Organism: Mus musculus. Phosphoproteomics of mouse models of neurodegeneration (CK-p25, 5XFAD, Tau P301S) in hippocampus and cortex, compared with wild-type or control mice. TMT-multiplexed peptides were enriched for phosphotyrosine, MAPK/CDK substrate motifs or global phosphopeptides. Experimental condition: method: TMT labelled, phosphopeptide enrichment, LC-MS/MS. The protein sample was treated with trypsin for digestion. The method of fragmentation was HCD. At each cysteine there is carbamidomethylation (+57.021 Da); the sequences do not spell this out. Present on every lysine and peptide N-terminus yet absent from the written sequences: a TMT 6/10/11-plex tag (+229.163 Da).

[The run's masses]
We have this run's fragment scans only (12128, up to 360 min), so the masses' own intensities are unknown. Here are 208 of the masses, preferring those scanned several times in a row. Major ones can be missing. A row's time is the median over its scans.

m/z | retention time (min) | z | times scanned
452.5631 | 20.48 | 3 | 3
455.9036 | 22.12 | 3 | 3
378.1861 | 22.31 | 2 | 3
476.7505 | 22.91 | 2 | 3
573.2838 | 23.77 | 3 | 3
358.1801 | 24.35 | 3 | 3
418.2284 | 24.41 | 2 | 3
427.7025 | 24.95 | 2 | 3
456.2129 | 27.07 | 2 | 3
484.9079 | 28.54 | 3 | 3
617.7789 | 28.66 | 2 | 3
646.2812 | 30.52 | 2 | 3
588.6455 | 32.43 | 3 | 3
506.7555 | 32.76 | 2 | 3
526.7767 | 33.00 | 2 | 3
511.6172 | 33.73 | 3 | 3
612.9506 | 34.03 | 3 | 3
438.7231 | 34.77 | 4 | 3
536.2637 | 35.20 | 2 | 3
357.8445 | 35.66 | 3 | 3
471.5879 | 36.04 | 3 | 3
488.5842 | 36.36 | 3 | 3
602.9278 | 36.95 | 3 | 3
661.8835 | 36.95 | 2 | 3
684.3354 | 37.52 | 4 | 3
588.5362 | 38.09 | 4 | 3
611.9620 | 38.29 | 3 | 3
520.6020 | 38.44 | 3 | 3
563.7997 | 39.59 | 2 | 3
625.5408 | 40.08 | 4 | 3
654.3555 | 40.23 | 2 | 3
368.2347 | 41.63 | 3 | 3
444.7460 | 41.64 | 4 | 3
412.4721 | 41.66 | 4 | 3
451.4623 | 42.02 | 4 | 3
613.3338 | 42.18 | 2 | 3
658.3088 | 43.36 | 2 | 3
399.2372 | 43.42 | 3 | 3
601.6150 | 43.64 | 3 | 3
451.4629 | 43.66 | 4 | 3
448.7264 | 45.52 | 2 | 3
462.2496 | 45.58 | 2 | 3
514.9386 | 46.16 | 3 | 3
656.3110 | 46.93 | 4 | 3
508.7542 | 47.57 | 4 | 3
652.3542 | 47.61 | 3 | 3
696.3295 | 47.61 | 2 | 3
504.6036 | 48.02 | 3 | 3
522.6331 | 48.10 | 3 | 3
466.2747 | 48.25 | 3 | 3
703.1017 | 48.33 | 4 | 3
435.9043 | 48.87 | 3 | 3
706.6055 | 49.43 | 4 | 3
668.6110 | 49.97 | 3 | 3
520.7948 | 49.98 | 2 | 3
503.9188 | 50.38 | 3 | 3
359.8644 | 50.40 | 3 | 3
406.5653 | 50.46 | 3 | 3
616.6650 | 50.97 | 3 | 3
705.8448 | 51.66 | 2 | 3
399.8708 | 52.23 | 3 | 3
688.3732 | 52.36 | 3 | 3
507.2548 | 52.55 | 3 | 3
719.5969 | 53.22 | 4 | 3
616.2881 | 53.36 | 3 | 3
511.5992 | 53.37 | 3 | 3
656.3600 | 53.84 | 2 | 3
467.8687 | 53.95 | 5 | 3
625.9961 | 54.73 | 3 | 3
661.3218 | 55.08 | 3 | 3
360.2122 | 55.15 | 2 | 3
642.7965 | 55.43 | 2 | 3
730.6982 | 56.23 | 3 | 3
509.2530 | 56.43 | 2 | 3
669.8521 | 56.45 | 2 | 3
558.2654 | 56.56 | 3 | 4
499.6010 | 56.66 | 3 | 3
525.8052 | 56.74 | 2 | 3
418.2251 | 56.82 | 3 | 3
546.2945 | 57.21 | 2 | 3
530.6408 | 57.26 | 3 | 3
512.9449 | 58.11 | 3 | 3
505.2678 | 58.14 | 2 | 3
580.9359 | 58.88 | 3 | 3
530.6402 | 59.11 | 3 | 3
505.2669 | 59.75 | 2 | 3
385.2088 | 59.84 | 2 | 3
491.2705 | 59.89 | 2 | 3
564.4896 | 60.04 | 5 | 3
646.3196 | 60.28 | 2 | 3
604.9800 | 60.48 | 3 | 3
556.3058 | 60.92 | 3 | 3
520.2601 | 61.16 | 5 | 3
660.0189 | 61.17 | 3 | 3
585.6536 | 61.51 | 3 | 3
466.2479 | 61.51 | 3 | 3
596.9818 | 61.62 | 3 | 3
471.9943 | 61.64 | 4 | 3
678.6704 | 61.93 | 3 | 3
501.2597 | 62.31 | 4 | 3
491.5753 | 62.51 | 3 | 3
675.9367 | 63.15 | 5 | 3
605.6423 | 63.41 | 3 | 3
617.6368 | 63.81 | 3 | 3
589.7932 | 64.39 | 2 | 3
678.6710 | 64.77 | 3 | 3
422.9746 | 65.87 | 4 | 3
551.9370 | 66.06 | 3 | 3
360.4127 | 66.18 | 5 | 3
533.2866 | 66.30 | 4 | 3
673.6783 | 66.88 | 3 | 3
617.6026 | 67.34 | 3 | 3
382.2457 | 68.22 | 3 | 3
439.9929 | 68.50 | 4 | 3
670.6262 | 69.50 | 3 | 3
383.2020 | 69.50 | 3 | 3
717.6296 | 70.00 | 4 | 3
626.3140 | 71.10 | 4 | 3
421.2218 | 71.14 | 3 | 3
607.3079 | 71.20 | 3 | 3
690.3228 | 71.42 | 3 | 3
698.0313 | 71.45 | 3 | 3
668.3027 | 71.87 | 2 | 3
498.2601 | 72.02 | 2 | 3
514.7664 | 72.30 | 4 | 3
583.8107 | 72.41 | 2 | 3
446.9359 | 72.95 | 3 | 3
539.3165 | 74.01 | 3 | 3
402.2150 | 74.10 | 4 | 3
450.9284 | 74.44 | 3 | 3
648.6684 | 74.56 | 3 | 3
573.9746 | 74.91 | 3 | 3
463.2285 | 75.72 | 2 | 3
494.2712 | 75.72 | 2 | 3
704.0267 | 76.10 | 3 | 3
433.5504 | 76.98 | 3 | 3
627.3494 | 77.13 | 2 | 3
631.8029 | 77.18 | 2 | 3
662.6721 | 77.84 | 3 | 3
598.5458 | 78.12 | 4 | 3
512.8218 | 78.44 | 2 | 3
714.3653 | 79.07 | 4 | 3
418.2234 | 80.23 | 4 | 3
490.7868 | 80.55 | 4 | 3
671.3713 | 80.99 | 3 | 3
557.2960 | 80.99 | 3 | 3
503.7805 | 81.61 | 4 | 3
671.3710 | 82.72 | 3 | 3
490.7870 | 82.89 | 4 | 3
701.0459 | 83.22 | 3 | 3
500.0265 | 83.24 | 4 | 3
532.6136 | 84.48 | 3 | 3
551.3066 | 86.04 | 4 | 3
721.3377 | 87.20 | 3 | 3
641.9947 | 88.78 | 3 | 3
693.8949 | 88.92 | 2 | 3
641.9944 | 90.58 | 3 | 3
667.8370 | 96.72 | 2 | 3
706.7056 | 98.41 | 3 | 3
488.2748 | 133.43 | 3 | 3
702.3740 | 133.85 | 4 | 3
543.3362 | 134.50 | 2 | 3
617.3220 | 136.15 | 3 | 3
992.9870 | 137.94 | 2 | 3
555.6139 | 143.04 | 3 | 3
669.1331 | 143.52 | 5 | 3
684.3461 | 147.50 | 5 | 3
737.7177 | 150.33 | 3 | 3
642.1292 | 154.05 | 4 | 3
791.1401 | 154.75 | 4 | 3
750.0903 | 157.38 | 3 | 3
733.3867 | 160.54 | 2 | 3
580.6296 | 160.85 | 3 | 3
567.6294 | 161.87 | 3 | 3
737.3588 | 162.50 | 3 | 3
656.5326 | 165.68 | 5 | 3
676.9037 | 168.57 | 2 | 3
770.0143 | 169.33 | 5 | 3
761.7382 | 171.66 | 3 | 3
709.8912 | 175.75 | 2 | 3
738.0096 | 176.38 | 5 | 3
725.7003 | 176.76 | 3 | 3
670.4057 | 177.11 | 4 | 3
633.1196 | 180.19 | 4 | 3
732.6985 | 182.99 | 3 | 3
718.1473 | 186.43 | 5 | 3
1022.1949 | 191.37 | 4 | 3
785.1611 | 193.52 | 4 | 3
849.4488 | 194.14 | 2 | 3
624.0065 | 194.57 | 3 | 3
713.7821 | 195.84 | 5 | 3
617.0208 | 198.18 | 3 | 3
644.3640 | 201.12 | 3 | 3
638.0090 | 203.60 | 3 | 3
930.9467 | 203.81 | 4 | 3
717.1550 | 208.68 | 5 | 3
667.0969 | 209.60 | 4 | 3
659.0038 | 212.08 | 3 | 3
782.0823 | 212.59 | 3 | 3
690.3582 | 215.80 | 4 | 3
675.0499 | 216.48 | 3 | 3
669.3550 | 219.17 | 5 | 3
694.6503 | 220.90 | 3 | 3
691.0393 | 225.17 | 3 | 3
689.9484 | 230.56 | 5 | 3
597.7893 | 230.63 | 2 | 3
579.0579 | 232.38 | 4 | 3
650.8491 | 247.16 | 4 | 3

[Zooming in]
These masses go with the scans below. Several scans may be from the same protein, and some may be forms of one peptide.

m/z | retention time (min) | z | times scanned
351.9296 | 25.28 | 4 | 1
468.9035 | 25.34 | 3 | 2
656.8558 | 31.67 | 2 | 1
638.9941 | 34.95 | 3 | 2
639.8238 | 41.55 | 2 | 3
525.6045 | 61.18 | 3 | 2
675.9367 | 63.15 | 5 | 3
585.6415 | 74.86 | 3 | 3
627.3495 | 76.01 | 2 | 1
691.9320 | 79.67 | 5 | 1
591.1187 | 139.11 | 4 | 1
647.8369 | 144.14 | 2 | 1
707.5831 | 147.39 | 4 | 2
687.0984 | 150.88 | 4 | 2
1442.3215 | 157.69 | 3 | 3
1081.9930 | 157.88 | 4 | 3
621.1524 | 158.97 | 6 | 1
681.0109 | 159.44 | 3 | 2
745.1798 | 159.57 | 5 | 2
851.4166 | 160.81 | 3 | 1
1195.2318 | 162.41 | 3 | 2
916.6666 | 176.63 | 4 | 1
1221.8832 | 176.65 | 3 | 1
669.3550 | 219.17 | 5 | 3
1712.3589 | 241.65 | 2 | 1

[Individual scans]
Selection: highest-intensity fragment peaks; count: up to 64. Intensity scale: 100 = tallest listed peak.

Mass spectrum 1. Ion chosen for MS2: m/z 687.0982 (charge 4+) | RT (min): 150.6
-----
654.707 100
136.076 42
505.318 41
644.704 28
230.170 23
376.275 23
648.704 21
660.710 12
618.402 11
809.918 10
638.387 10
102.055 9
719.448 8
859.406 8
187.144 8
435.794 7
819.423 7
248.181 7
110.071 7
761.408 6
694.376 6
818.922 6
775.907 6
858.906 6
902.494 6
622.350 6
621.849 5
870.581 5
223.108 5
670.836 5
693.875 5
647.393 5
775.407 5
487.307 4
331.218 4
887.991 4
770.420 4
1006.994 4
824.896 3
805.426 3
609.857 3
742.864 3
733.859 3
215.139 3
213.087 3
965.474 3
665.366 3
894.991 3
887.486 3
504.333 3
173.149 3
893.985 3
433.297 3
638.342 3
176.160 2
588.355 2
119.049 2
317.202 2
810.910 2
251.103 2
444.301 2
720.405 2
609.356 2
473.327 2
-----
Matched peaks: 376.275 = y1 +K | 505.318 = y2 +E | 618.402 = y3 +I | 719.448 = y4 +T | 331.218 = b1 +T | 444.301 = b2 +I | 670.836 = b7 2+ | 742.864 = b9 2+ +SG | 487.307 = y2-H2O | 870.581 = b4-H3PO4 | 435.794 = b4-H3PO4 2+ | 621.849 = b7-H3PO4 2+ | 665.366 = b8-H3PO4 2+ | 693.875 = b9-H3PO4 2+ | 733.859 = b9-H2O 2+ | 775.407 = b10-H3PO4 2+ | 818.922 = b11-H3PO4 2+ | 858.906 = b11-H2O 2+ | 638.342 = internal IKS(+79.97) | 102.055 = immonium E | 136.076 = immonium Y | 230.170 = whole tag | 622.350 = b7-H3PO4 2+ M+1 | 694.376 = b9-H3PO4 2+ M+1 | 775.907 = b10-H3PO4 2+ M+1 | 819.423 = b11-H3PO4 2+ M+1 | 859.406 = b11-H2O 2+ M+1
Interpretation: TIKS(+79.97)PCDSGYSYETIEK
Probability: 0.99

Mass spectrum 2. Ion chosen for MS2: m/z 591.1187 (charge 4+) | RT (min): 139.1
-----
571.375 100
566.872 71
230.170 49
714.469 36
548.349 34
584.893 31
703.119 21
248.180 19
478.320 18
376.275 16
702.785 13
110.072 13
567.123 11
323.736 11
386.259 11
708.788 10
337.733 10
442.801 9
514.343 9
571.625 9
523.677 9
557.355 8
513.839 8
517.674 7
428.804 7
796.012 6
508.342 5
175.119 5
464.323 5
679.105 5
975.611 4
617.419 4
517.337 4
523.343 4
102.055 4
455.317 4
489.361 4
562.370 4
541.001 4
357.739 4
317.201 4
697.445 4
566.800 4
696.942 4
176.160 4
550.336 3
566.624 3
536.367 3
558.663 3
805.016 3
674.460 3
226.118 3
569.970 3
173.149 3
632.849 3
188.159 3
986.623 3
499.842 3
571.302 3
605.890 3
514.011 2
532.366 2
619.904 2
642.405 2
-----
Matched peaks: 376.275 = y1 +K | 489.361 = y2 +L | 617.419 = y4 +GA | 714.469 = y5 +P | 357.739 = y5 2+ | 536.367 = y6 2+ +K | 584.893 = y7 2+ +P | 317.201 = b1 +S | 674.460 = b2 +K | 337.733 = b2 2+ | 386.259 = b3 2+ +P | 442.801 = b4 2+ +L | 478.320 = b5 2+ +A | 513.839 = b6 2+ +A | 697.445 = y5-NH3 | 548.349 = b7-H3PO4 2+ | 566.624 = p-H3PO4 4+ | 226.118 = internal PGA | 230.170 = whole tag | 514.343 = b6 2+ M+1
Interpretation: SKPLAAS(+79.97)PKPGALK
Probability: 0.99

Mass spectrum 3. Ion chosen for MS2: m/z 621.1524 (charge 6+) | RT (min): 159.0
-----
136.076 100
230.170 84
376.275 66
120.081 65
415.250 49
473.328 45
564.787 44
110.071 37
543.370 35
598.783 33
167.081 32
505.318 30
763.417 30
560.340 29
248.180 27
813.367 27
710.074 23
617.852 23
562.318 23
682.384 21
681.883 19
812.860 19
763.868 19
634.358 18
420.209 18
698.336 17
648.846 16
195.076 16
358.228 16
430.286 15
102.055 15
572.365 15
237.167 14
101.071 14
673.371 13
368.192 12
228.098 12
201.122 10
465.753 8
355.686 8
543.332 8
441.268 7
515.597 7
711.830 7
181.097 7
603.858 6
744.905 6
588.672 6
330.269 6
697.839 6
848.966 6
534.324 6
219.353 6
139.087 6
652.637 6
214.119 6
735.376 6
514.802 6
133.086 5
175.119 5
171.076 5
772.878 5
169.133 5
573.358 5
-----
Matched peaks: 376.275 = y1 +K | 505.318 = y2 +E | 634.358 = y3 +E | 560.340 = y5 2+ +KQ | 617.852 = y6 2+ +D | 681.883 = y7 2+ +Q | 763.417 = y8 2+ +Y | 358.228 = b1 +Q | 415.250 = b2 +G | 562.318 = b3 +F | 465.753 = b6 2+ +PDR | 711.830 = b10 2+ | 812.860 = b12 2+ +SD | 673.371 = y7-NH3 2+ | 564.787 = b8-H3PO4 2+ | 763.868 = b12-H3PO4 2+ | 534.324 = a3 | 101.071 = immonium Q | 102.055 = immonium E | 120.081 = immonium F | 136.076 = immonium Y | 230.170 = whole tag | 682.384 = y7 2+ M+1 | 813.367 = b12 2+ M+1
Interpretation: QGFPDRES(+79.97)PVSDLTSTGLYQDKQEEK
Probability: 0.98

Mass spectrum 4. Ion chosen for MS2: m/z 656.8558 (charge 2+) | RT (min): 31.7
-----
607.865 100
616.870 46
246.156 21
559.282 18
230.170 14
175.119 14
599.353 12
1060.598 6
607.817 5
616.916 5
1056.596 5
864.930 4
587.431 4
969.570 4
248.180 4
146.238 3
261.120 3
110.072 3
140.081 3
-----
Matched peaks: 175.119 = y1 +R | 246.156 = y2 +A | 559.282 = y5 +PSE | 587.431 = b1 +K | 969.570 = b5-H3PO4 | 607.865 = p-H3PO4 2+ | 230.170 = whole tag
Interpretation: KS(+79.97)PSEAR
Probability: 0.98

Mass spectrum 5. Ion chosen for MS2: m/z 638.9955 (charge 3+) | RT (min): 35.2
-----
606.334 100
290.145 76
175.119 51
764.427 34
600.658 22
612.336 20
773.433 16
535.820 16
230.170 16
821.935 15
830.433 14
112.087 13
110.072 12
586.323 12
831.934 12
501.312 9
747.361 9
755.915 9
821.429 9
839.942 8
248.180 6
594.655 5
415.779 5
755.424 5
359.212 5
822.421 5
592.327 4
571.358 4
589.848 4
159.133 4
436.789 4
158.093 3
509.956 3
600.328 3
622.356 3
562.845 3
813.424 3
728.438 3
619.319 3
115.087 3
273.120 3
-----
Matched peaks: 175.119 = y1 +R | 290.145 = y2 +D | 747.361 = y7 | 359.212 = b1 +E | 436.789 = b3 2+ +KR | 501.312 = b4 2+ +E | 813.424 = b10 2+ | 158.093 = y1-NH3 | 273.120 = y2-NH3 | 535.820 = b5-H3PO4 2+ | 764.427 = b10-H3PO4 2+ | 821.935 = b11-H3PO4 2+ | 606.334 = p-H3PO4 3+ | 112.087 = immonium R-NH3 | 230.170 = whole tag
Interpretation: EKRES(+79.97)VVSGDDR
Probability: 0.98

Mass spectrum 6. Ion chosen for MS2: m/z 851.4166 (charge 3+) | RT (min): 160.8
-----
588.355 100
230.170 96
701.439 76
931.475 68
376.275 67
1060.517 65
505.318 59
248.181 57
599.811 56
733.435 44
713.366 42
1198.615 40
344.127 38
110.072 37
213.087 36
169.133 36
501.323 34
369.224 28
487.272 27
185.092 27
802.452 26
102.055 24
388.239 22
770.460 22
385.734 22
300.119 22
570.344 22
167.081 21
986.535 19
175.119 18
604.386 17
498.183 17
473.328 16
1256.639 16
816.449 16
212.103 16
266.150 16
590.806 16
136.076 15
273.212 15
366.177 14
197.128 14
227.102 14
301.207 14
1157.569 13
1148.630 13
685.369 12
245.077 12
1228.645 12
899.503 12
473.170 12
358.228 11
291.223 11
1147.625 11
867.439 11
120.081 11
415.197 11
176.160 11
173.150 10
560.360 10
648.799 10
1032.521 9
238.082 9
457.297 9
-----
Matched peaks: 376.275 = y1 +K | 505.318 = y2 +E | 604.386 = y3 +V | 701.439 = y4 +P | 648.799 = y9 2+ | 301.207 = b1 +A | 388.239 = b2 +S | 501.323 = b3 +L | 588.355 = b4 +S | 816.449 = b6 +PM | 931.475 = b7 +D | 1060.517 = b8 +E | 1157.569 = b9 +P | 1256.639 = b10 +V | 770.460 = y5-H3PO4 | 385.734 = y5-H3PO4 2+ | 899.503 = y6-H3PO4 | 986.535 = y7-H3PO4 | 1198.615 = y9-H3PO4 | 599.811 = y9-H3PO4 2+ | 570.344 = b4-H2O | 273.212 = a1 | 473.328 = a3 | 560.360 = a4 | 1032.521 = a8 | 1228.645 = a10 | 167.081 = internal SP-H2O | 169.133 = internal PV-CO | 185.092 = internal SP | 197.128 = internal PV | 213.087 = internal PD | 227.102 = internal EP | 245.077 = internal DE | 300.119 = internal PDS | 344.127 = internal PMD | 473.170 = internal PMDE | 102.055 = immonium E | 230.170 = whole tag
Interpretation: ASLSPMDEPVPDSES(+79.97)PVEK
Probability: 0.99

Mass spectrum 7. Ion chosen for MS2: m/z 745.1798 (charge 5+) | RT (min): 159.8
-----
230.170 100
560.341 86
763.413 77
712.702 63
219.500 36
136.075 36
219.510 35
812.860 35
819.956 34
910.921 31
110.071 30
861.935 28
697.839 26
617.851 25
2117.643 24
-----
Same neutral mass as scan 3, in a different charge state. Shared peaks include scan 3's b12 2+, y5 2+, y6 2+ and y8 2+.
Matched peaks: 560.341 = y5 2+ | 617.851 = y6 2+ +D | 763.413 = y8 2+ +YQ | 819.956 = y9 2+ +L | 812.860 = b12 2+ | 910.921 = b14-H2O 2+ | 136.075 = immonium Y | 230.170 = whole tag
Interpretation: QGFPDRES(+79.97)PVSDLTSTGLYQDKQEEK
Probability: 0.55

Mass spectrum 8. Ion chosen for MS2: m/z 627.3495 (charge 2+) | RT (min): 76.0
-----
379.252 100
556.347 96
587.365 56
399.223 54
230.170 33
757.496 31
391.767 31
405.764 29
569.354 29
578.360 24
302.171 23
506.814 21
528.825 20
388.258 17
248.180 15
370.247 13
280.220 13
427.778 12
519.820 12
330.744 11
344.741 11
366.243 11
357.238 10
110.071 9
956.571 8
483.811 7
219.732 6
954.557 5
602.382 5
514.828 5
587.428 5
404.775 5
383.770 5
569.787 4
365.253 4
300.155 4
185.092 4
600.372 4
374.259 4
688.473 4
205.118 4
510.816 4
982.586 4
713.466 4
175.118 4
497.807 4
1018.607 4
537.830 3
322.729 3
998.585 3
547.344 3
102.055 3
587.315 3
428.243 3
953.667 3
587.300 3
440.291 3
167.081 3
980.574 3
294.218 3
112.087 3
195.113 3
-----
Matched peaks: 205.118 = y2 +SV | 302.171 = y3 +P | 399.223 = y4 +P | 587.428 = b1 +K | 688.473 = b2 +T | 757.496 = b3-H3PO4 | 427.778 = b4-H3PO4 2+ | 519.820 = b6-H3PO4 2+ | 578.360 = p-H3PO4 2+ | 230.170 = whole tag
Interpretation: KTS(+79.97)PPSV
Probability: 0.99

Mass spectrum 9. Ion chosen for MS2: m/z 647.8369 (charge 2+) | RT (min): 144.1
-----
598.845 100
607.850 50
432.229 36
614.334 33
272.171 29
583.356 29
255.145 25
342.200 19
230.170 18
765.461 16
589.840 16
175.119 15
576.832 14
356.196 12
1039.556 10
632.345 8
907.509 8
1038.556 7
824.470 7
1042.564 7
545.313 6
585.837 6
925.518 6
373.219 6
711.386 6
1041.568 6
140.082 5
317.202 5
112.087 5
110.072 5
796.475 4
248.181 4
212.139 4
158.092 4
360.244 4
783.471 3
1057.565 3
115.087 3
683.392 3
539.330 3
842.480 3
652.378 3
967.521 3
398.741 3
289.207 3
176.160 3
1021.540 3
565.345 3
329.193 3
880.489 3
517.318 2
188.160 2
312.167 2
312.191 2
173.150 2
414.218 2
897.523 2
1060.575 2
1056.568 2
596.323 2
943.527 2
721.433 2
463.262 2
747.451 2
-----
Matched peaks: 175.119 = y1 +R | 272.171 = y2 +P | 373.219 = y3 +T | 583.356 = y5 +PL | 317.202 = b1 +S | 432.229 = b2 +D | 545.313 = b3 +I | 158.092 = y1-NH3 | 255.145 = y2-NH3 | 356.196 = y3-NH3 | 565.345 = y5-H2O | 652.378 = y6-H3PO4 | 765.461 = y7-H3PO4 | 880.489 = y8-H3PO4 | 414.218 = b2-H2O | 614.334 = b4-H3PO4 | 711.386 = b5-H3PO4 | 824.470 = b6-H3PO4 | 925.518 = b7-H3PO4 | 289.207 = a1 | 517.318 = a3 | 598.845 = p-H3PO4 2+ | 312.191 = internal PLT | 112.087 = immonium R-NH3 | 230.170 = whole tag
Interpretation: SDIS(+79.97)PLTPR
Probability: 0.99

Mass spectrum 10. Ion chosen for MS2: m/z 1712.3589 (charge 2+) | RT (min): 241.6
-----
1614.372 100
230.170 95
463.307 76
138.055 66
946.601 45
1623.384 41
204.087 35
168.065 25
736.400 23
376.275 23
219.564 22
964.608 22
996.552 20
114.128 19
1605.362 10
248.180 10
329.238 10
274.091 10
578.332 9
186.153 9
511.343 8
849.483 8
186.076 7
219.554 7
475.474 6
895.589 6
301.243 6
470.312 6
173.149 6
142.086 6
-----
Matched peaks: 376.275 = y1 +K | 463.307 = y2 +S | 578.332 = y3 +D | 736.400 = y5 +SA | 849.483 = y6 +L | 996.552 = y7 +F | 329.238 = b1 +V | 895.589 = b6 | 511.343 = b3-H2O | 964.608 = b7-H3PO4 | 301.243 = a1 | 230.170 = whole tag
Interpretation: VLSPLRS(+79.97)PPLLGSES(+79.97)PYEDFLSADSK picked at isotope +1
Probability: 0.35
Other contenders: VLSPLRS(+79.97)PPLLGS(+79.97)ESPYEDFLSADSK picked at isotope +1 (prob. 0.20); VLS(+79.97)PLRSPPLLGSES(+79.97)PYEDFLSADSK picked at isotope +1 (prob. 0.10); VLS(+79.97)PLRSPPLLGS(+79.97)ESPYEDFLSADSK picked at isotope +1 (prob. 0.05)

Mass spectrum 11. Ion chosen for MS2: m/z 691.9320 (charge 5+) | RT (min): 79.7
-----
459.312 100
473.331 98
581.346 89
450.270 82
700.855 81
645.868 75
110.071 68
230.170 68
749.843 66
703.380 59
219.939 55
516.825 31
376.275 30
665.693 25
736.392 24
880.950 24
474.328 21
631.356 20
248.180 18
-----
Matched peaks: 376.275 = y1 +K | 473.331 = y2 +P | 459.312 = y4 2+ +SK | 516.825 = y5 2+ +D | 581.346 = y6 2+ +E | 645.868 = y7 2+ +E | 703.380 = y8 2+ +D | 749.843 = b9 2+ | 880.950 = y12-H3PO4 2+ | 450.270 = b4-H3PO4 2+ | 700.855 = b9-H3PO4 2+ | 230.170 = whole tag
Interpretation: QKS(+79.97)DAEEDGVTGS(+79.97)QDEEDSKPK
Probability: 0.60
Other contenders: QKS(+79.97)DAEEDGVT(+79.97)GSQDEEDSKPK (prob. 0.30)

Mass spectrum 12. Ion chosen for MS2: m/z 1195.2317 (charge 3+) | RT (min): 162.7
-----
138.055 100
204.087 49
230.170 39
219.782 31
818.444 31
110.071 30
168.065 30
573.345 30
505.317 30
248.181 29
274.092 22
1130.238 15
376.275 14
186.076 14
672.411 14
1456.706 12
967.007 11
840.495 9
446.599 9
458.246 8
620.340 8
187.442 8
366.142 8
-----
Matched peaks: 376.275 = y1 +K | 505.317 = y2 +E | 620.340 = y3 +D | 818.444 = y5 +PT | 1456.706 = y10 | 573.345 = b3 +TLE | 672.411 = b4 +V | 840.495 = b6-H3PO4 | 366.142 = internal VVS(+79.97) | 110.071 = immonium H | 230.170 = whole tag
Interpretation: TLEVVS(+79.97)PSQSVTGSAGHT(+79.97)PYYQSPTDEK
Probability: 0.30
Other contenders: TLEVVS(+79.97)PS(+79.97)QSVTGSAGHTPYYQSPTDEK (prob. 0.10); TLEVVS(+79.97)PSQSVTGSAGHTPYYQS(+79.97)PTDEK (prob. 0.10); TLEVVS(+79.97)PSQSVTGS(+79.97)AGHTPYYQSPTDEK (prob. 0.10)

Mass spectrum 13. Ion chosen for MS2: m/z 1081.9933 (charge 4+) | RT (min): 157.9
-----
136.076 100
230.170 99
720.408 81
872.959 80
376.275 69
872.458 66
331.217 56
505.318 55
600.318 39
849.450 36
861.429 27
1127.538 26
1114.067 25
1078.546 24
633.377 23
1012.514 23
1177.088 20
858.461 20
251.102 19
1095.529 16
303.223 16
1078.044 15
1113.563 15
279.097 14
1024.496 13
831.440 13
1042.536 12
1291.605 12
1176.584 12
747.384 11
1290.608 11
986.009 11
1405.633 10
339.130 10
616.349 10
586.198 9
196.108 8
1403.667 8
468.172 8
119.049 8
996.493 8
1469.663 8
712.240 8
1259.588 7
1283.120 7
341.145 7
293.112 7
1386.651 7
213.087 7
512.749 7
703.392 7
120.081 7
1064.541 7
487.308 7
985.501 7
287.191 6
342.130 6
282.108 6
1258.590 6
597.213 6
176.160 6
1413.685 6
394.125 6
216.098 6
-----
Matched peaks: 376.275 = y1 +K | 505.318 = y2 +E | 633.377 = y3 +Q | 720.408 = y4 +S | 849.450 = y5 +E | 1012.514 = y6 +Y | 1127.538 = y7 +D | 1290.608 = y8 +Y | 1405.633 = y9 +D | 331.217 = b1 +T | 600.318 = b4 +PGD | 747.384 = b5 +F | 861.429 = b6 +N | 1024.496 = b7 +Y | 1095.529 = b8 +A | 1258.590 = b9 +Y | 1386.651 = b10 +Q | 872.458 = b11 2+ +K | 985.501 = b13 2+ +PE | 1042.536 = b14 2+ +N | 1078.044 = b15 2+ +A | 1113.563 = b16 2+ +A | 487.308 = y2-H2O | 616.349 = y3-NH3 | 831.440 = y5-H2O | 1176.584 = b18-H3PO4 2+ | 303.223 = a1 | 996.493 = a7 | 213.087 = internal PD | 216.098 = internal SQ | 251.102 = internal DY-CO | 279.097 = internal DY | 293.112 = internal YE | 341.145 = internal PEN | 342.130 = internal PDE | 394.125 = internal DYD | 586.198 = internal PDEED | 120.081 = immonium F | 136.076 = immonium Y | 230.170 = whole tag | 872.959 = b11 2+ M+1 | 986.009 = b13 2+ M+1 | 1078.546 = b15 2+ M+1 | 1114.067 = b16 2+ M+1 | 1177.088 = b18-H3PO4 2+ M+1 | 1259.588 = b9 M+1 | 1291.605 = y8 M+1
Interpretation: TPGDFNYAYQKPENAAGS(+79.97)PDEEDYDYESQEK
Probability: 0.99

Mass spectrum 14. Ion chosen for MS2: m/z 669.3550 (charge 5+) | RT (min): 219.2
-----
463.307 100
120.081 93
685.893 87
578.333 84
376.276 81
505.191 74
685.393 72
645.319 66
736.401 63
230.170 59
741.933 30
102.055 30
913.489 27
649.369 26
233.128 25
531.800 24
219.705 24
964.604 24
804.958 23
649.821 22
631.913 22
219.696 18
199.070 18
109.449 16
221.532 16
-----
Matched peaks: 376.276 = y1 +K | 463.307 = y2 +S | 578.333 = y3 +D | 649.369 = y4 +A | 736.401 = y5 +S | 531.800 = b7 2+ | 685.393 = b10 2+ +PPL | 741.933 = b11 2+ +L | 964.604 = b7-H3PO4 | 804.958 = b13-H2O 2+ | 913.489 = b15-NH3 2+ | 505.191 = internal PYED | 102.055 = immonium E | 120.081 = immonium F | 230.170 = whole tag | 685.893 = b10 2+ M+1
Interpretation: VLS(+79.97)PLRSPPLLGSESPYEDFLSADSK
Probability: 0.65
Other contenders: VLSPLRS(+79.97)PPLLGSESPYEDFLSADSK (prob. 0.20)

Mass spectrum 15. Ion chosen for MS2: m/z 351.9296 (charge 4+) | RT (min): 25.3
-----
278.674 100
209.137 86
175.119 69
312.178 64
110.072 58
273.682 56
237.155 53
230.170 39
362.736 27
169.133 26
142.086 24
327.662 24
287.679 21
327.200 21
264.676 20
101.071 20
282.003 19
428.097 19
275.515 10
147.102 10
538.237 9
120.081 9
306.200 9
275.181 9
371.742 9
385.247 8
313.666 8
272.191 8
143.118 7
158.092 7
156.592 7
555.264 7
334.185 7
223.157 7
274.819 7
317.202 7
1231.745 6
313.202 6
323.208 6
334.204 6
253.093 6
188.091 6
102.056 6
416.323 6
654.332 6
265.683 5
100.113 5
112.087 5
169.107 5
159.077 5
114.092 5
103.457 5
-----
Matched peaks: 175.119 = y1 +R | 312.178 = y2 +H | 156.592 = y2 2+ | 555.264 = y4 +QD | 654.332 = y5 +V | 317.202 = b1 +S | 237.155 = b2 2+ +R | 327.662 = b3 2+ +T(+79.97) | 158.092 = y1-NH3 | 538.237 = y4-NH3 | 278.674 = b3-H3PO4 2+ | 327.200 = b4-H3PO4 2+ | 253.093 = internal DH | 101.071 = immonium Q | 110.072 = immonium H | 112.087 = immonium R-NH3 | 230.170 = whole tag
Interpretation: SRT(+79.97)PVQDHR
Probability: 0.99

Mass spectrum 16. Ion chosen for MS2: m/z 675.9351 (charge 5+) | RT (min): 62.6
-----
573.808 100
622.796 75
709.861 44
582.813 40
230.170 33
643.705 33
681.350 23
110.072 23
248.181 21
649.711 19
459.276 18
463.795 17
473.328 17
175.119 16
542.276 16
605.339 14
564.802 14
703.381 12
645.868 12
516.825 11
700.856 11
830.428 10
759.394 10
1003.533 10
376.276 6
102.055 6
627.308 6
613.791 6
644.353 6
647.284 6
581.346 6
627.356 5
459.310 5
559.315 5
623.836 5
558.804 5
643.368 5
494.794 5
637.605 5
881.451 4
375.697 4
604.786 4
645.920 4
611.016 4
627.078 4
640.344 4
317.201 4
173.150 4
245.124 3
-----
Matched peaks: 376.276 = y1 +K | 473.328 = y2 +P | 459.310 = y4 2+ +SK | 516.825 = y5 2+ +D | 581.346 = y6 2+ +E | 645.868 = y7 2+ +E | 703.381 = y8 2+ +D | 459.276 = b4 2+ | 494.794 = b5 2+ +A | 559.315 = b6 2+ +E | 623.836 = b7 2+ +E | 681.350 = b8 2+ +D | 709.861 = b9 2+ +G | 759.394 = b10 2+ +V | 830.428 = y11-H3PO4 2+ | 700.856 = b9-H2O 2+ | 102.055 = immonium E | 230.170 = whole tag
Interpretation: QKSDAEEDGVTGS(+79.97)QDEEDSKPK
Probability: 0.80
Other contenders: QKSDAEEDGVT(+79.97)GSQDEEDSKPK (prob. 0.05)

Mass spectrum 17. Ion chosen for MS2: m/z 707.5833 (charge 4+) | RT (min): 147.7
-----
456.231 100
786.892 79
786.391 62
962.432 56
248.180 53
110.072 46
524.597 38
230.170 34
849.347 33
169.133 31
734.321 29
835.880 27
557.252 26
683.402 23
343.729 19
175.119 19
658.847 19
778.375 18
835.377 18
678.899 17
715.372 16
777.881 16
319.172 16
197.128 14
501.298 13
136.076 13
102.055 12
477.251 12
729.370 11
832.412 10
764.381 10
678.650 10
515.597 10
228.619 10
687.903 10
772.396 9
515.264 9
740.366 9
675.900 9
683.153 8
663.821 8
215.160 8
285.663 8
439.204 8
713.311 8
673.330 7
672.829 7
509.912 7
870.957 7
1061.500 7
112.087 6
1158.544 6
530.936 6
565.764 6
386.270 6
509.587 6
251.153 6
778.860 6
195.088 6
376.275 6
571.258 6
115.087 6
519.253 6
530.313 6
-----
Matched peaks: 175.119 = y1 +R | 319.172 = y3 +GS | 456.231 = y4 +H | 228.619 = y4 2+ | 571.258 = y5 +D | 734.321 = y6 +Y | 849.347 = y7 +D | 962.432 = y8 +L | 1061.500 = y9 +V | 1158.544 = y10 +P | 386.270 = b1 +R | 501.298 = b2 +D | 251.153 = b2 2+ | 835.377 = b12 2+ | 557.252 = b12 3+ | 439.204 = y4-NH3 | 285.663 = b3-H3PO4 2+ | 832.412 = b5-H3PO4 | 672.829 = b10-H3PO4 2+ | 729.370 = b11-H3PO4 2+ | 786.391 = b12-H3PO4 2+ | 169.133 = internal PV-CO | 195.088 = internal HG | 197.128 = internal PV | 110.072 = immonium H | 112.087 = immonium R-NH3 | 136.076 = immonium Y | 230.170 = whole tag | 673.330 = b10-H3PO4 2+ M+1 | 786.892 = b12-H3PO4 2+ M+1 | 835.880 = b12 2+ M+1
Interpretation: RDS(+79.97)FDDRGPSLNPVLDYDHGSR
Probability: 0.98

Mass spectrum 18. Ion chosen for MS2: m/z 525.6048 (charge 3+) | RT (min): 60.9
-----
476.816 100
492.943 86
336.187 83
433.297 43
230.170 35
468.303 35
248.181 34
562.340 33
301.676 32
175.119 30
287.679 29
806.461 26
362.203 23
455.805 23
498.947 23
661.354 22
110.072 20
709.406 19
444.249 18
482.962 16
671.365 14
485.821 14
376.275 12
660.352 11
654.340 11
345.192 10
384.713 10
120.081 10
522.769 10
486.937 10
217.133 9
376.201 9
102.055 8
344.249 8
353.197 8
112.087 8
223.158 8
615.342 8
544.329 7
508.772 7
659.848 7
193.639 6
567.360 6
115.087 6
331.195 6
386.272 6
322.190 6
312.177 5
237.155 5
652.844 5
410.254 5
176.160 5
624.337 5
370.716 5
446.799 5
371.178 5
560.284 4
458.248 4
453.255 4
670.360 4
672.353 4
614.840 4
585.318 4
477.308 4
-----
Matched peaks: 376.275 = y1 +K | 433.297 = y2 +G | 562.340 = y3 +E | 709.406 = y4 +F | 806.461 = y5 +P | 386.272 = b1 +R | 193.639 = b1 2+ | 237.155 = b2 2+ +S | 301.676 = b3 2+ +E | 544.329 = y3-H2O | 585.318 = b3-NH3 | 671.365 = b4-H3PO4 | 336.187 = b4-H3PO4 2+ | 384.713 = b5-H3PO4 2+ | 458.248 = b6-H3PO4 2+ | 522.769 = b7-H3PO4 2+ | 492.943 = p-H3PO4 3+ | 102.055 = immonium E | 112.087 = immonium R-NH3 | 120.081 = immonium F | 230.170 = whole tag
Interpretation: RSES(+79.97)PFEGK
Probability: 0.99

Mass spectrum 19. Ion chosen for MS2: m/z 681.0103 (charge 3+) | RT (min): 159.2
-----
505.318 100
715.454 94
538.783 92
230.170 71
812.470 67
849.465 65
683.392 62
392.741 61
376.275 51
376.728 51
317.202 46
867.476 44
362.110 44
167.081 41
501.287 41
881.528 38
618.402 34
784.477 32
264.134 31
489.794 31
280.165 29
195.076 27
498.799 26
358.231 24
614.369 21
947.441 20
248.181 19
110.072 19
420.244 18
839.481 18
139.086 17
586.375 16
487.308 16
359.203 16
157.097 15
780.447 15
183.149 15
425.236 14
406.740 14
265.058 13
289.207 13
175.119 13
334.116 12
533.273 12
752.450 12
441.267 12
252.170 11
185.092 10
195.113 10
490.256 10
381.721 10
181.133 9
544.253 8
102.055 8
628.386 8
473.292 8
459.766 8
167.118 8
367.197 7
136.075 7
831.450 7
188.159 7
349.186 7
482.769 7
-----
Matched peaks: 376.275 = y1 +K | 505.318 = y2 +E | 618.402 = y3 +I | 715.454 = y4 +P | 358.231 = y4 2+ | 490.256 = y6 2+ +PS(+79.97) | 538.783 = y7 2+ +P | 317.202 = b1 +S | 501.287 = b3 +PS | 614.369 = b4 +L | 487.308 = y2-H2O | 784.477 = y5-H3PO4 | 392.741 = y5-H3PO4 2+ | 881.528 = y6-H3PO4 | 441.267 = y6-H3PO4 2+ | 489.794 = y7-H3PO4 2+ | 683.392 = b5-H3PO4 | 780.447 = b6-H3PO4 | 867.476 = b7-H3PO4 | 947.441 = b7-H2O | 289.207 = a1 | 473.292 = a3 | 586.375 = a4 | 157.097 = internal PS-CO | 167.081 = internal PS-H2O | 167.118 = internal PP-CO | 185.092 = internal PS | 195.113 = internal PP | 265.058 = internal S(+79.97)P | 362.110 = internal PPS(+79.97) | 102.055 = immonium E | 230.170 = whole tag
Interpretation: SPSLS(+79.97)PSPPS(+79.97)PIEK
Probability: 0.98

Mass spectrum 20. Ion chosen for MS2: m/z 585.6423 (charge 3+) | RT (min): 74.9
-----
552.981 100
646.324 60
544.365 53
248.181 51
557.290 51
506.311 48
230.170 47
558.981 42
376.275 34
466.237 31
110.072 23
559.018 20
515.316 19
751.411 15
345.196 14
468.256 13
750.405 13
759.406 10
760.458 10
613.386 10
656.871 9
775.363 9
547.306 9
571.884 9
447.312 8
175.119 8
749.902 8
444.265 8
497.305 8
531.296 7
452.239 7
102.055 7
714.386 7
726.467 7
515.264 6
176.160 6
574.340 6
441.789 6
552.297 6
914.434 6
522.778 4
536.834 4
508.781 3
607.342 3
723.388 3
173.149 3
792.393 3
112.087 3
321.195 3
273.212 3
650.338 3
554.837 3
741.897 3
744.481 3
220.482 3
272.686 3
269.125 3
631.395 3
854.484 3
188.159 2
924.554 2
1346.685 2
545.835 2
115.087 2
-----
Matched peaks: 376.275 = y1 +K | 447.312 = y2 +A | 544.365 = y3 +P | 272.686 = y3 2+ | 345.196 = b1 +D | 444.265 = b2 +V | 531.296 = b3 +S | 646.324 = b4 +D | 775.363 = b5 +E | 466.237 = b6 2+ +R | 522.778 = b7 2+ +L | 613.386 = y4-H3PO4 | 726.467 = y5-H3PO4 | 441.789 = y6-H3PO4 2+ | 506.311 = y7-H3PO4 2+ | 607.342 = y9-H3PO4 2+ | 656.871 = y10-H3PO4 2+ | 914.434 = b6-NH3 | 557.290 = b8-H3PO4 2+ | 552.981 = p-H3PO4 3+ | 102.055 = immonium E | 112.087 = immonium R-NH3 | 230.170 = whole tag
Interpretation: DVSDERLS(+79.97)PAK
Probability: 0.99

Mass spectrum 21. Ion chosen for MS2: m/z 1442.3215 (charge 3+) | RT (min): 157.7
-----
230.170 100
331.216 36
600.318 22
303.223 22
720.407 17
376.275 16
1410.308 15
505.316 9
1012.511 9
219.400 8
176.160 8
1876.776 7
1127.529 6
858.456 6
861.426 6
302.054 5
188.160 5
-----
Same neutral mass as scan 13, in a different charge state and at about the same time. Shared peaks include that scan's b1, b4, b6, y1, y2, y4, y6 and y7.
Matched peaks: 376.275 = y1 +K | 505.316 = y2 +E | 720.407 = y4 +SQ | 1012.511 = y6 +YE | 1127.529 = y7 +D | 331.216 = b1 +T | 600.318 = b4 +PGD | 861.426 = b6 +FN | 303.223 = a1 | 230.170 = whole tag
Interpretation: TPGDFNYAYQKPENAAGS(+79.97)PDEEDYDYESQEK
Probability: 0.70
Other contenders: TPGDFNY(+79.97)AYQKPENAAGSPDEEDYDYESQEK (prob. 0.10); TPGDFNYAY(+79.97)QKPENAAGSPDEEDYDYESQEK (prob. 0.05)

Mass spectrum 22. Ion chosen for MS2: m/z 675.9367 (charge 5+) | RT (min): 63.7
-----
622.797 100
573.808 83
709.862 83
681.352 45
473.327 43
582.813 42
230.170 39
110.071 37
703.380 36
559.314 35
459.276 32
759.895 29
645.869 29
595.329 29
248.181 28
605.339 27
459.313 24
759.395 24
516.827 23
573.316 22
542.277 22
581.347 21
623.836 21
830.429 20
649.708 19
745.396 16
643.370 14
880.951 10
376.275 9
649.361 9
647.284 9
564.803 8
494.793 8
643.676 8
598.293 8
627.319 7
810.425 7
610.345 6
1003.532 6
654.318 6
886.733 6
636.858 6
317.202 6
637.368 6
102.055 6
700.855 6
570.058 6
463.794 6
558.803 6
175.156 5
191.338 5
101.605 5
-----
Matched peaks: 376.275 = y1 +K | 473.327 = y2 +P | 459.313 = y4 2+ +SK | 516.827 = y5 2+ +D | 581.347 = y6 2+ +E | 645.869 = y7 2+ +E | 703.380 = y8 2+ +D | 459.276 = b4 2+ | 494.793 = b5 2+ +A | 559.314 = b6 2+ +E | 623.836 = b7 2+ +E | 681.352 = b8 2+ +D | 709.862 = b9 2+ +G | 759.395 = b10 2+ +V | 636.858 = y7-H2O 2+ | 830.429 = y11-H3PO4 2+ | 880.951 = y12-H3PO4 2+ | 700.855 = b9-H2O 2+ | 102.055 = immonium E | 230.170 = whole tag | 759.895 = b10 2+ M+1
Interpretation: QKSDAEEDGVTGS(+79.97)QDEEDSKPK
Probability: 0.90
Other contenders: QKSDAEEDGVT(+79.97)GSQDEEDSKPK (prob. 0.05)

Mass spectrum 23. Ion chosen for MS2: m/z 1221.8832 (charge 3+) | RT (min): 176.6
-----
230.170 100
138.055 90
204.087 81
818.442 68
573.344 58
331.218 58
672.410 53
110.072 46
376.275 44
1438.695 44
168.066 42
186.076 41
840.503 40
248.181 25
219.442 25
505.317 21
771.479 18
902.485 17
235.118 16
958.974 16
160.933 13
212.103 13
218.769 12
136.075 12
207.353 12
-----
Matched peaks: 376.275 = y1 +K | 505.317 = y2 +E | 818.442 = y5 +PTD | 331.218 = b1 +T | 573.344 = b3 +LE | 672.410 = b4 +V | 771.479 = b5 +V | 1438.695 = y10-H3PO4 | 840.503 = b6-H3PO4 | 110.072 = immonium H | 136.075 = immonium Y | 230.170 = whole tag
Interpretation: TLEVVS(+79.97)PSQS(+79.97)VTGSAGHTPYYQS(+79.97)PTDEK
Probability: 0.45
Other contenders: TLEVVS(+79.97)PS(+79.97)QSVTGSAGHTPYYQS(+79.97)PTDEK (prob. 0.40)

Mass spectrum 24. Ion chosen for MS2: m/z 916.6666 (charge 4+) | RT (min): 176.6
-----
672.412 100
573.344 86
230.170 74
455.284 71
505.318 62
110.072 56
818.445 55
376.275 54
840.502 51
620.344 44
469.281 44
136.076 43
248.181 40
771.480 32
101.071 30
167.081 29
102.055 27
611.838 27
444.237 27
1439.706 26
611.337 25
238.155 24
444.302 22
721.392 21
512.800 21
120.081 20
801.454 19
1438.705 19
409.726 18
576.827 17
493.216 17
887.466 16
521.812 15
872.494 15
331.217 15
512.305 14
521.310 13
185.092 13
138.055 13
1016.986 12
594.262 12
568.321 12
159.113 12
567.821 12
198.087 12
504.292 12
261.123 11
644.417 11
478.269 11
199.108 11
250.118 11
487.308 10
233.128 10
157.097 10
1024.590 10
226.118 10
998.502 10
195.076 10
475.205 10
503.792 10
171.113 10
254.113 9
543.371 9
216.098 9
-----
Matched peaks: 376.275 = y1 +K | 505.318 = y2 +E | 620.344 = y3 +D | 721.392 = y4 +T | 818.445 = y5 +P | 409.726 = y5 2+ | 331.217 = b1 +T | 444.302 = b2 +L | 573.344 = b3 +E | 672.412 = b4 +V | 771.480 = b5 +V | 487.308 = y2-H2O | 887.466 = y6-H3PO4 | 444.237 = y6-H3PO4 2+ | 1438.705 = y10-H3PO4 | 840.502 = b6-H2O | 1024.590 = b8-H2O | 644.417 = a4 | 157.097 = internal SP-CO | 167.081 = internal SP-H2O | 171.113 = internal TP-CO | 185.092 = internal SP | 198.087 = internal SQ-H2O | 199.108 = internal TP | 216.098 = internal SQ | 233.128 = internal PY-CO | 261.123 = internal PY | 101.071 = immonium Q | 102.055 = immonium E | 110.072 = immonium H | 136.076 = immonium Y | 230.170 = whole tag | 1439.706 = y10-H3PO4 M+1
Interpretation: TLEVVSPSQS(+79.97)VTGS(+79.97)AGHTPYYQS(+79.97)PTDEK
Probability: 0.35
Other contenders: TLEVVSPSQS(+79.97)VT(+79.97)GSAGHTPYYQS(+79.97)PTDEK (prob. 0.20); TLEVVS(+79.97)PSQS(+79.97)VTGS(+79.97)AGHTPYYQSPTDEK (prob. 0.10); TLEVVSPSQSVT(+79.97)GS(+79.97)AGHTPYYQS(+79.97)PTDEK (prob. 0.10)

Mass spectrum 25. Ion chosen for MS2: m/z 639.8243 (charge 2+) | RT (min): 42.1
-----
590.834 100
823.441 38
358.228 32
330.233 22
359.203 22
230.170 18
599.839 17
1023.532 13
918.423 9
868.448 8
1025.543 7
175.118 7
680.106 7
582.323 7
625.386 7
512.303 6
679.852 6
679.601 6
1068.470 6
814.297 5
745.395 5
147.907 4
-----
Matched peaks: 175.118 = y1 +R | 359.203 = y3 +PS | 358.228 = b1 +Q | 512.303 = b3 +PG | 625.386 = b4 +I | 823.441 = y8-H3PO4 | 330.233 = a1 | 590.834 = p-H3PO4 2+ | 230.170 = whole tag
Interpretation: QPGIQS(+79.97)PSR
Probability: 0.98

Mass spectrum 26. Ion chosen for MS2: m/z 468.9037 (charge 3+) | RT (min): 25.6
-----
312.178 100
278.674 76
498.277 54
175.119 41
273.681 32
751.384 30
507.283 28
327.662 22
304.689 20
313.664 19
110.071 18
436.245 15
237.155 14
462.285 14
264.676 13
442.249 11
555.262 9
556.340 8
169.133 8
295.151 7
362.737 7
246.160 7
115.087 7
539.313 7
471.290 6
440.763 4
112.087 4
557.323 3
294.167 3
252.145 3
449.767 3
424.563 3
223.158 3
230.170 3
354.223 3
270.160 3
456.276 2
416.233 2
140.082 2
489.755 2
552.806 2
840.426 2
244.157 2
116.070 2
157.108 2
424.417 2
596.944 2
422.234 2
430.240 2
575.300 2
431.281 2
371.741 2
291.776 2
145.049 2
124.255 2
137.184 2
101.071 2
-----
The same neutral mass as scan 15, in a different charge state and at about the same time. The peaks in common include scan 15's b2 2+, b3 2+, y1, y2 and y4.
Matched peaks: 175.119 = y1 +R | 312.178 = y2 +H | 555.262 = y4 +QD | 237.155 = b2 2+ +SR | 327.662 = b3 2+ +T(+79.97) | 489.755 = b6 2+ +PVQ | 157.108 = y1-H2O | 294.167 = y2-H2O | 295.151 = y2-NH3 | 456.276 = b2-NH3 | 556.340 = b3-H3PO4 | 278.674 = b3-H3PO4 2+ | 440.763 = b6-H3PO4 2+ | 498.277 = b7-H3PO4 2+ | 436.245 = p-H3PO4 3+ | 101.071 = immonium Q | 110.071 = immonium H | 112.087 = immonium R-NH3 | 230.170 = whole tag
Interpretation: SRT(+79.97)PVQDHR
Probability: 0.99

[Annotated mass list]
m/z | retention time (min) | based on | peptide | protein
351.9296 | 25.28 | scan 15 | SRT(+79.97)PVQDHR | Map1b
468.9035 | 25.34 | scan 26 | SRT(+79.97)PVQDHR | Map1b
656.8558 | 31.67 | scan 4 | KS(+79.97)PSEAR | Map1b
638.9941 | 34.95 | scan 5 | EKRES(+79.97)VVSGDDR | Map1b
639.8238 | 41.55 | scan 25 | QPGIQS(+79.97)PSR | Map1b
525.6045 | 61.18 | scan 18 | RSES(+79.97)PFEGK | Map1b
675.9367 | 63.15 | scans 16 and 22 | QKSDAEEDGVTGS(+79.97)QDEEDSKPK (site uncertain) | Canx
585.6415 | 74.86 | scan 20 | DVSDERLS(+79.97)PAK | Map1b
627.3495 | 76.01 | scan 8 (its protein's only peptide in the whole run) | KTS(+79.97)PPSV | Npepps (rests on one peptide)
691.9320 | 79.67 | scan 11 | QKS(+79.97)DAEEDGVTGS(+79.97)QDEEDSKPK (site uncertain) | Canx
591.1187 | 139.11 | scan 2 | SKPLAAS(+79.97)PKPGALK | Map1b
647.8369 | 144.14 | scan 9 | SDIS(+79.97)PLTPR | Map1b
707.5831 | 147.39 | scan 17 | RDS(+79.97)FDDRGPSLNPVLDYDHGSR | Matr3
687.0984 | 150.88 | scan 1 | TIKS(+79.97)PCDSGYSYETIEK | Map1b
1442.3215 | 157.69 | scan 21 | TPGDFNYAYQKPENAAGS(+79.97)PDEEDYDYESQEK (site uncertain) | Map1b
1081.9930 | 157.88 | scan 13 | TPGDFNYAYQKPENAAGS(+79.97)PDEEDYDYESQEK | Map1b
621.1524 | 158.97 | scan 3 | QGFPDRES(+79.97)PVSDLTSTGLYQDKQEEK | Map1b
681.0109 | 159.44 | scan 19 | SPSLS(+79.97)PSPPS(+79.97)PIEK | Map1b
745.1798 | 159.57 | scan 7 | QGFPDRES(+79.97)PVSDLTSTGLYQDKQEEK (uncertain) | Map1b, if the peptide is right
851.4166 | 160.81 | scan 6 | ASLSPMDEPVPDSES(+79.97)PVEK | Map1b
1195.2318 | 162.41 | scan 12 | TLEVVS(+79.97)PSQSVTGSAGHT(+79.97)PYYQSPTDEK (only a guess) | Map1b, if the peptide is right
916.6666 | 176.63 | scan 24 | TLEVVSPSQS(+79.97)VTGS(+79.97)AGHTPYYQS(+79.97)PTDEK (only a guess) | Map1b, if the peptide is right
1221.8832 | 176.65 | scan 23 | TLEVVS(+79.97)PSQS(+79.97)VTGSAGHTPYYQS(+79.97)PTDEK (site uncertain) | Map1b
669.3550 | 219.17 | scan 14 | VLS(+79.97)PLRSPPLLGSESPYEDFLSADSK (site uncertain) | Map1b
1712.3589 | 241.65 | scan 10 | VLSPLRS(+79.97)PPLLGSES(+79.97)PYEDFLSADSK picked at isotope +1 (only a guess) | Map1b, if the peptide is right

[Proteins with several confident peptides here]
- Scans 1, 2, 3, 4, 5, 6, 9, 13, 14, 15, 18, 19, 20, 21, 23, 25 and 26: 15 peptides of Microtubule-associated protein 1B (Map1b, P14873). These scans cover residues 985-996, 1068-1076, 1240-1264, 1312-1339, 1370-1414, 1419-1427, 1431-1456, 1627-1635, 1778-1786, 1860-1890, 1908-1924, 2067-2073 and 2261-2274 of its 2464 residues. Scans 7, 10, 12 and 24 may belong here too.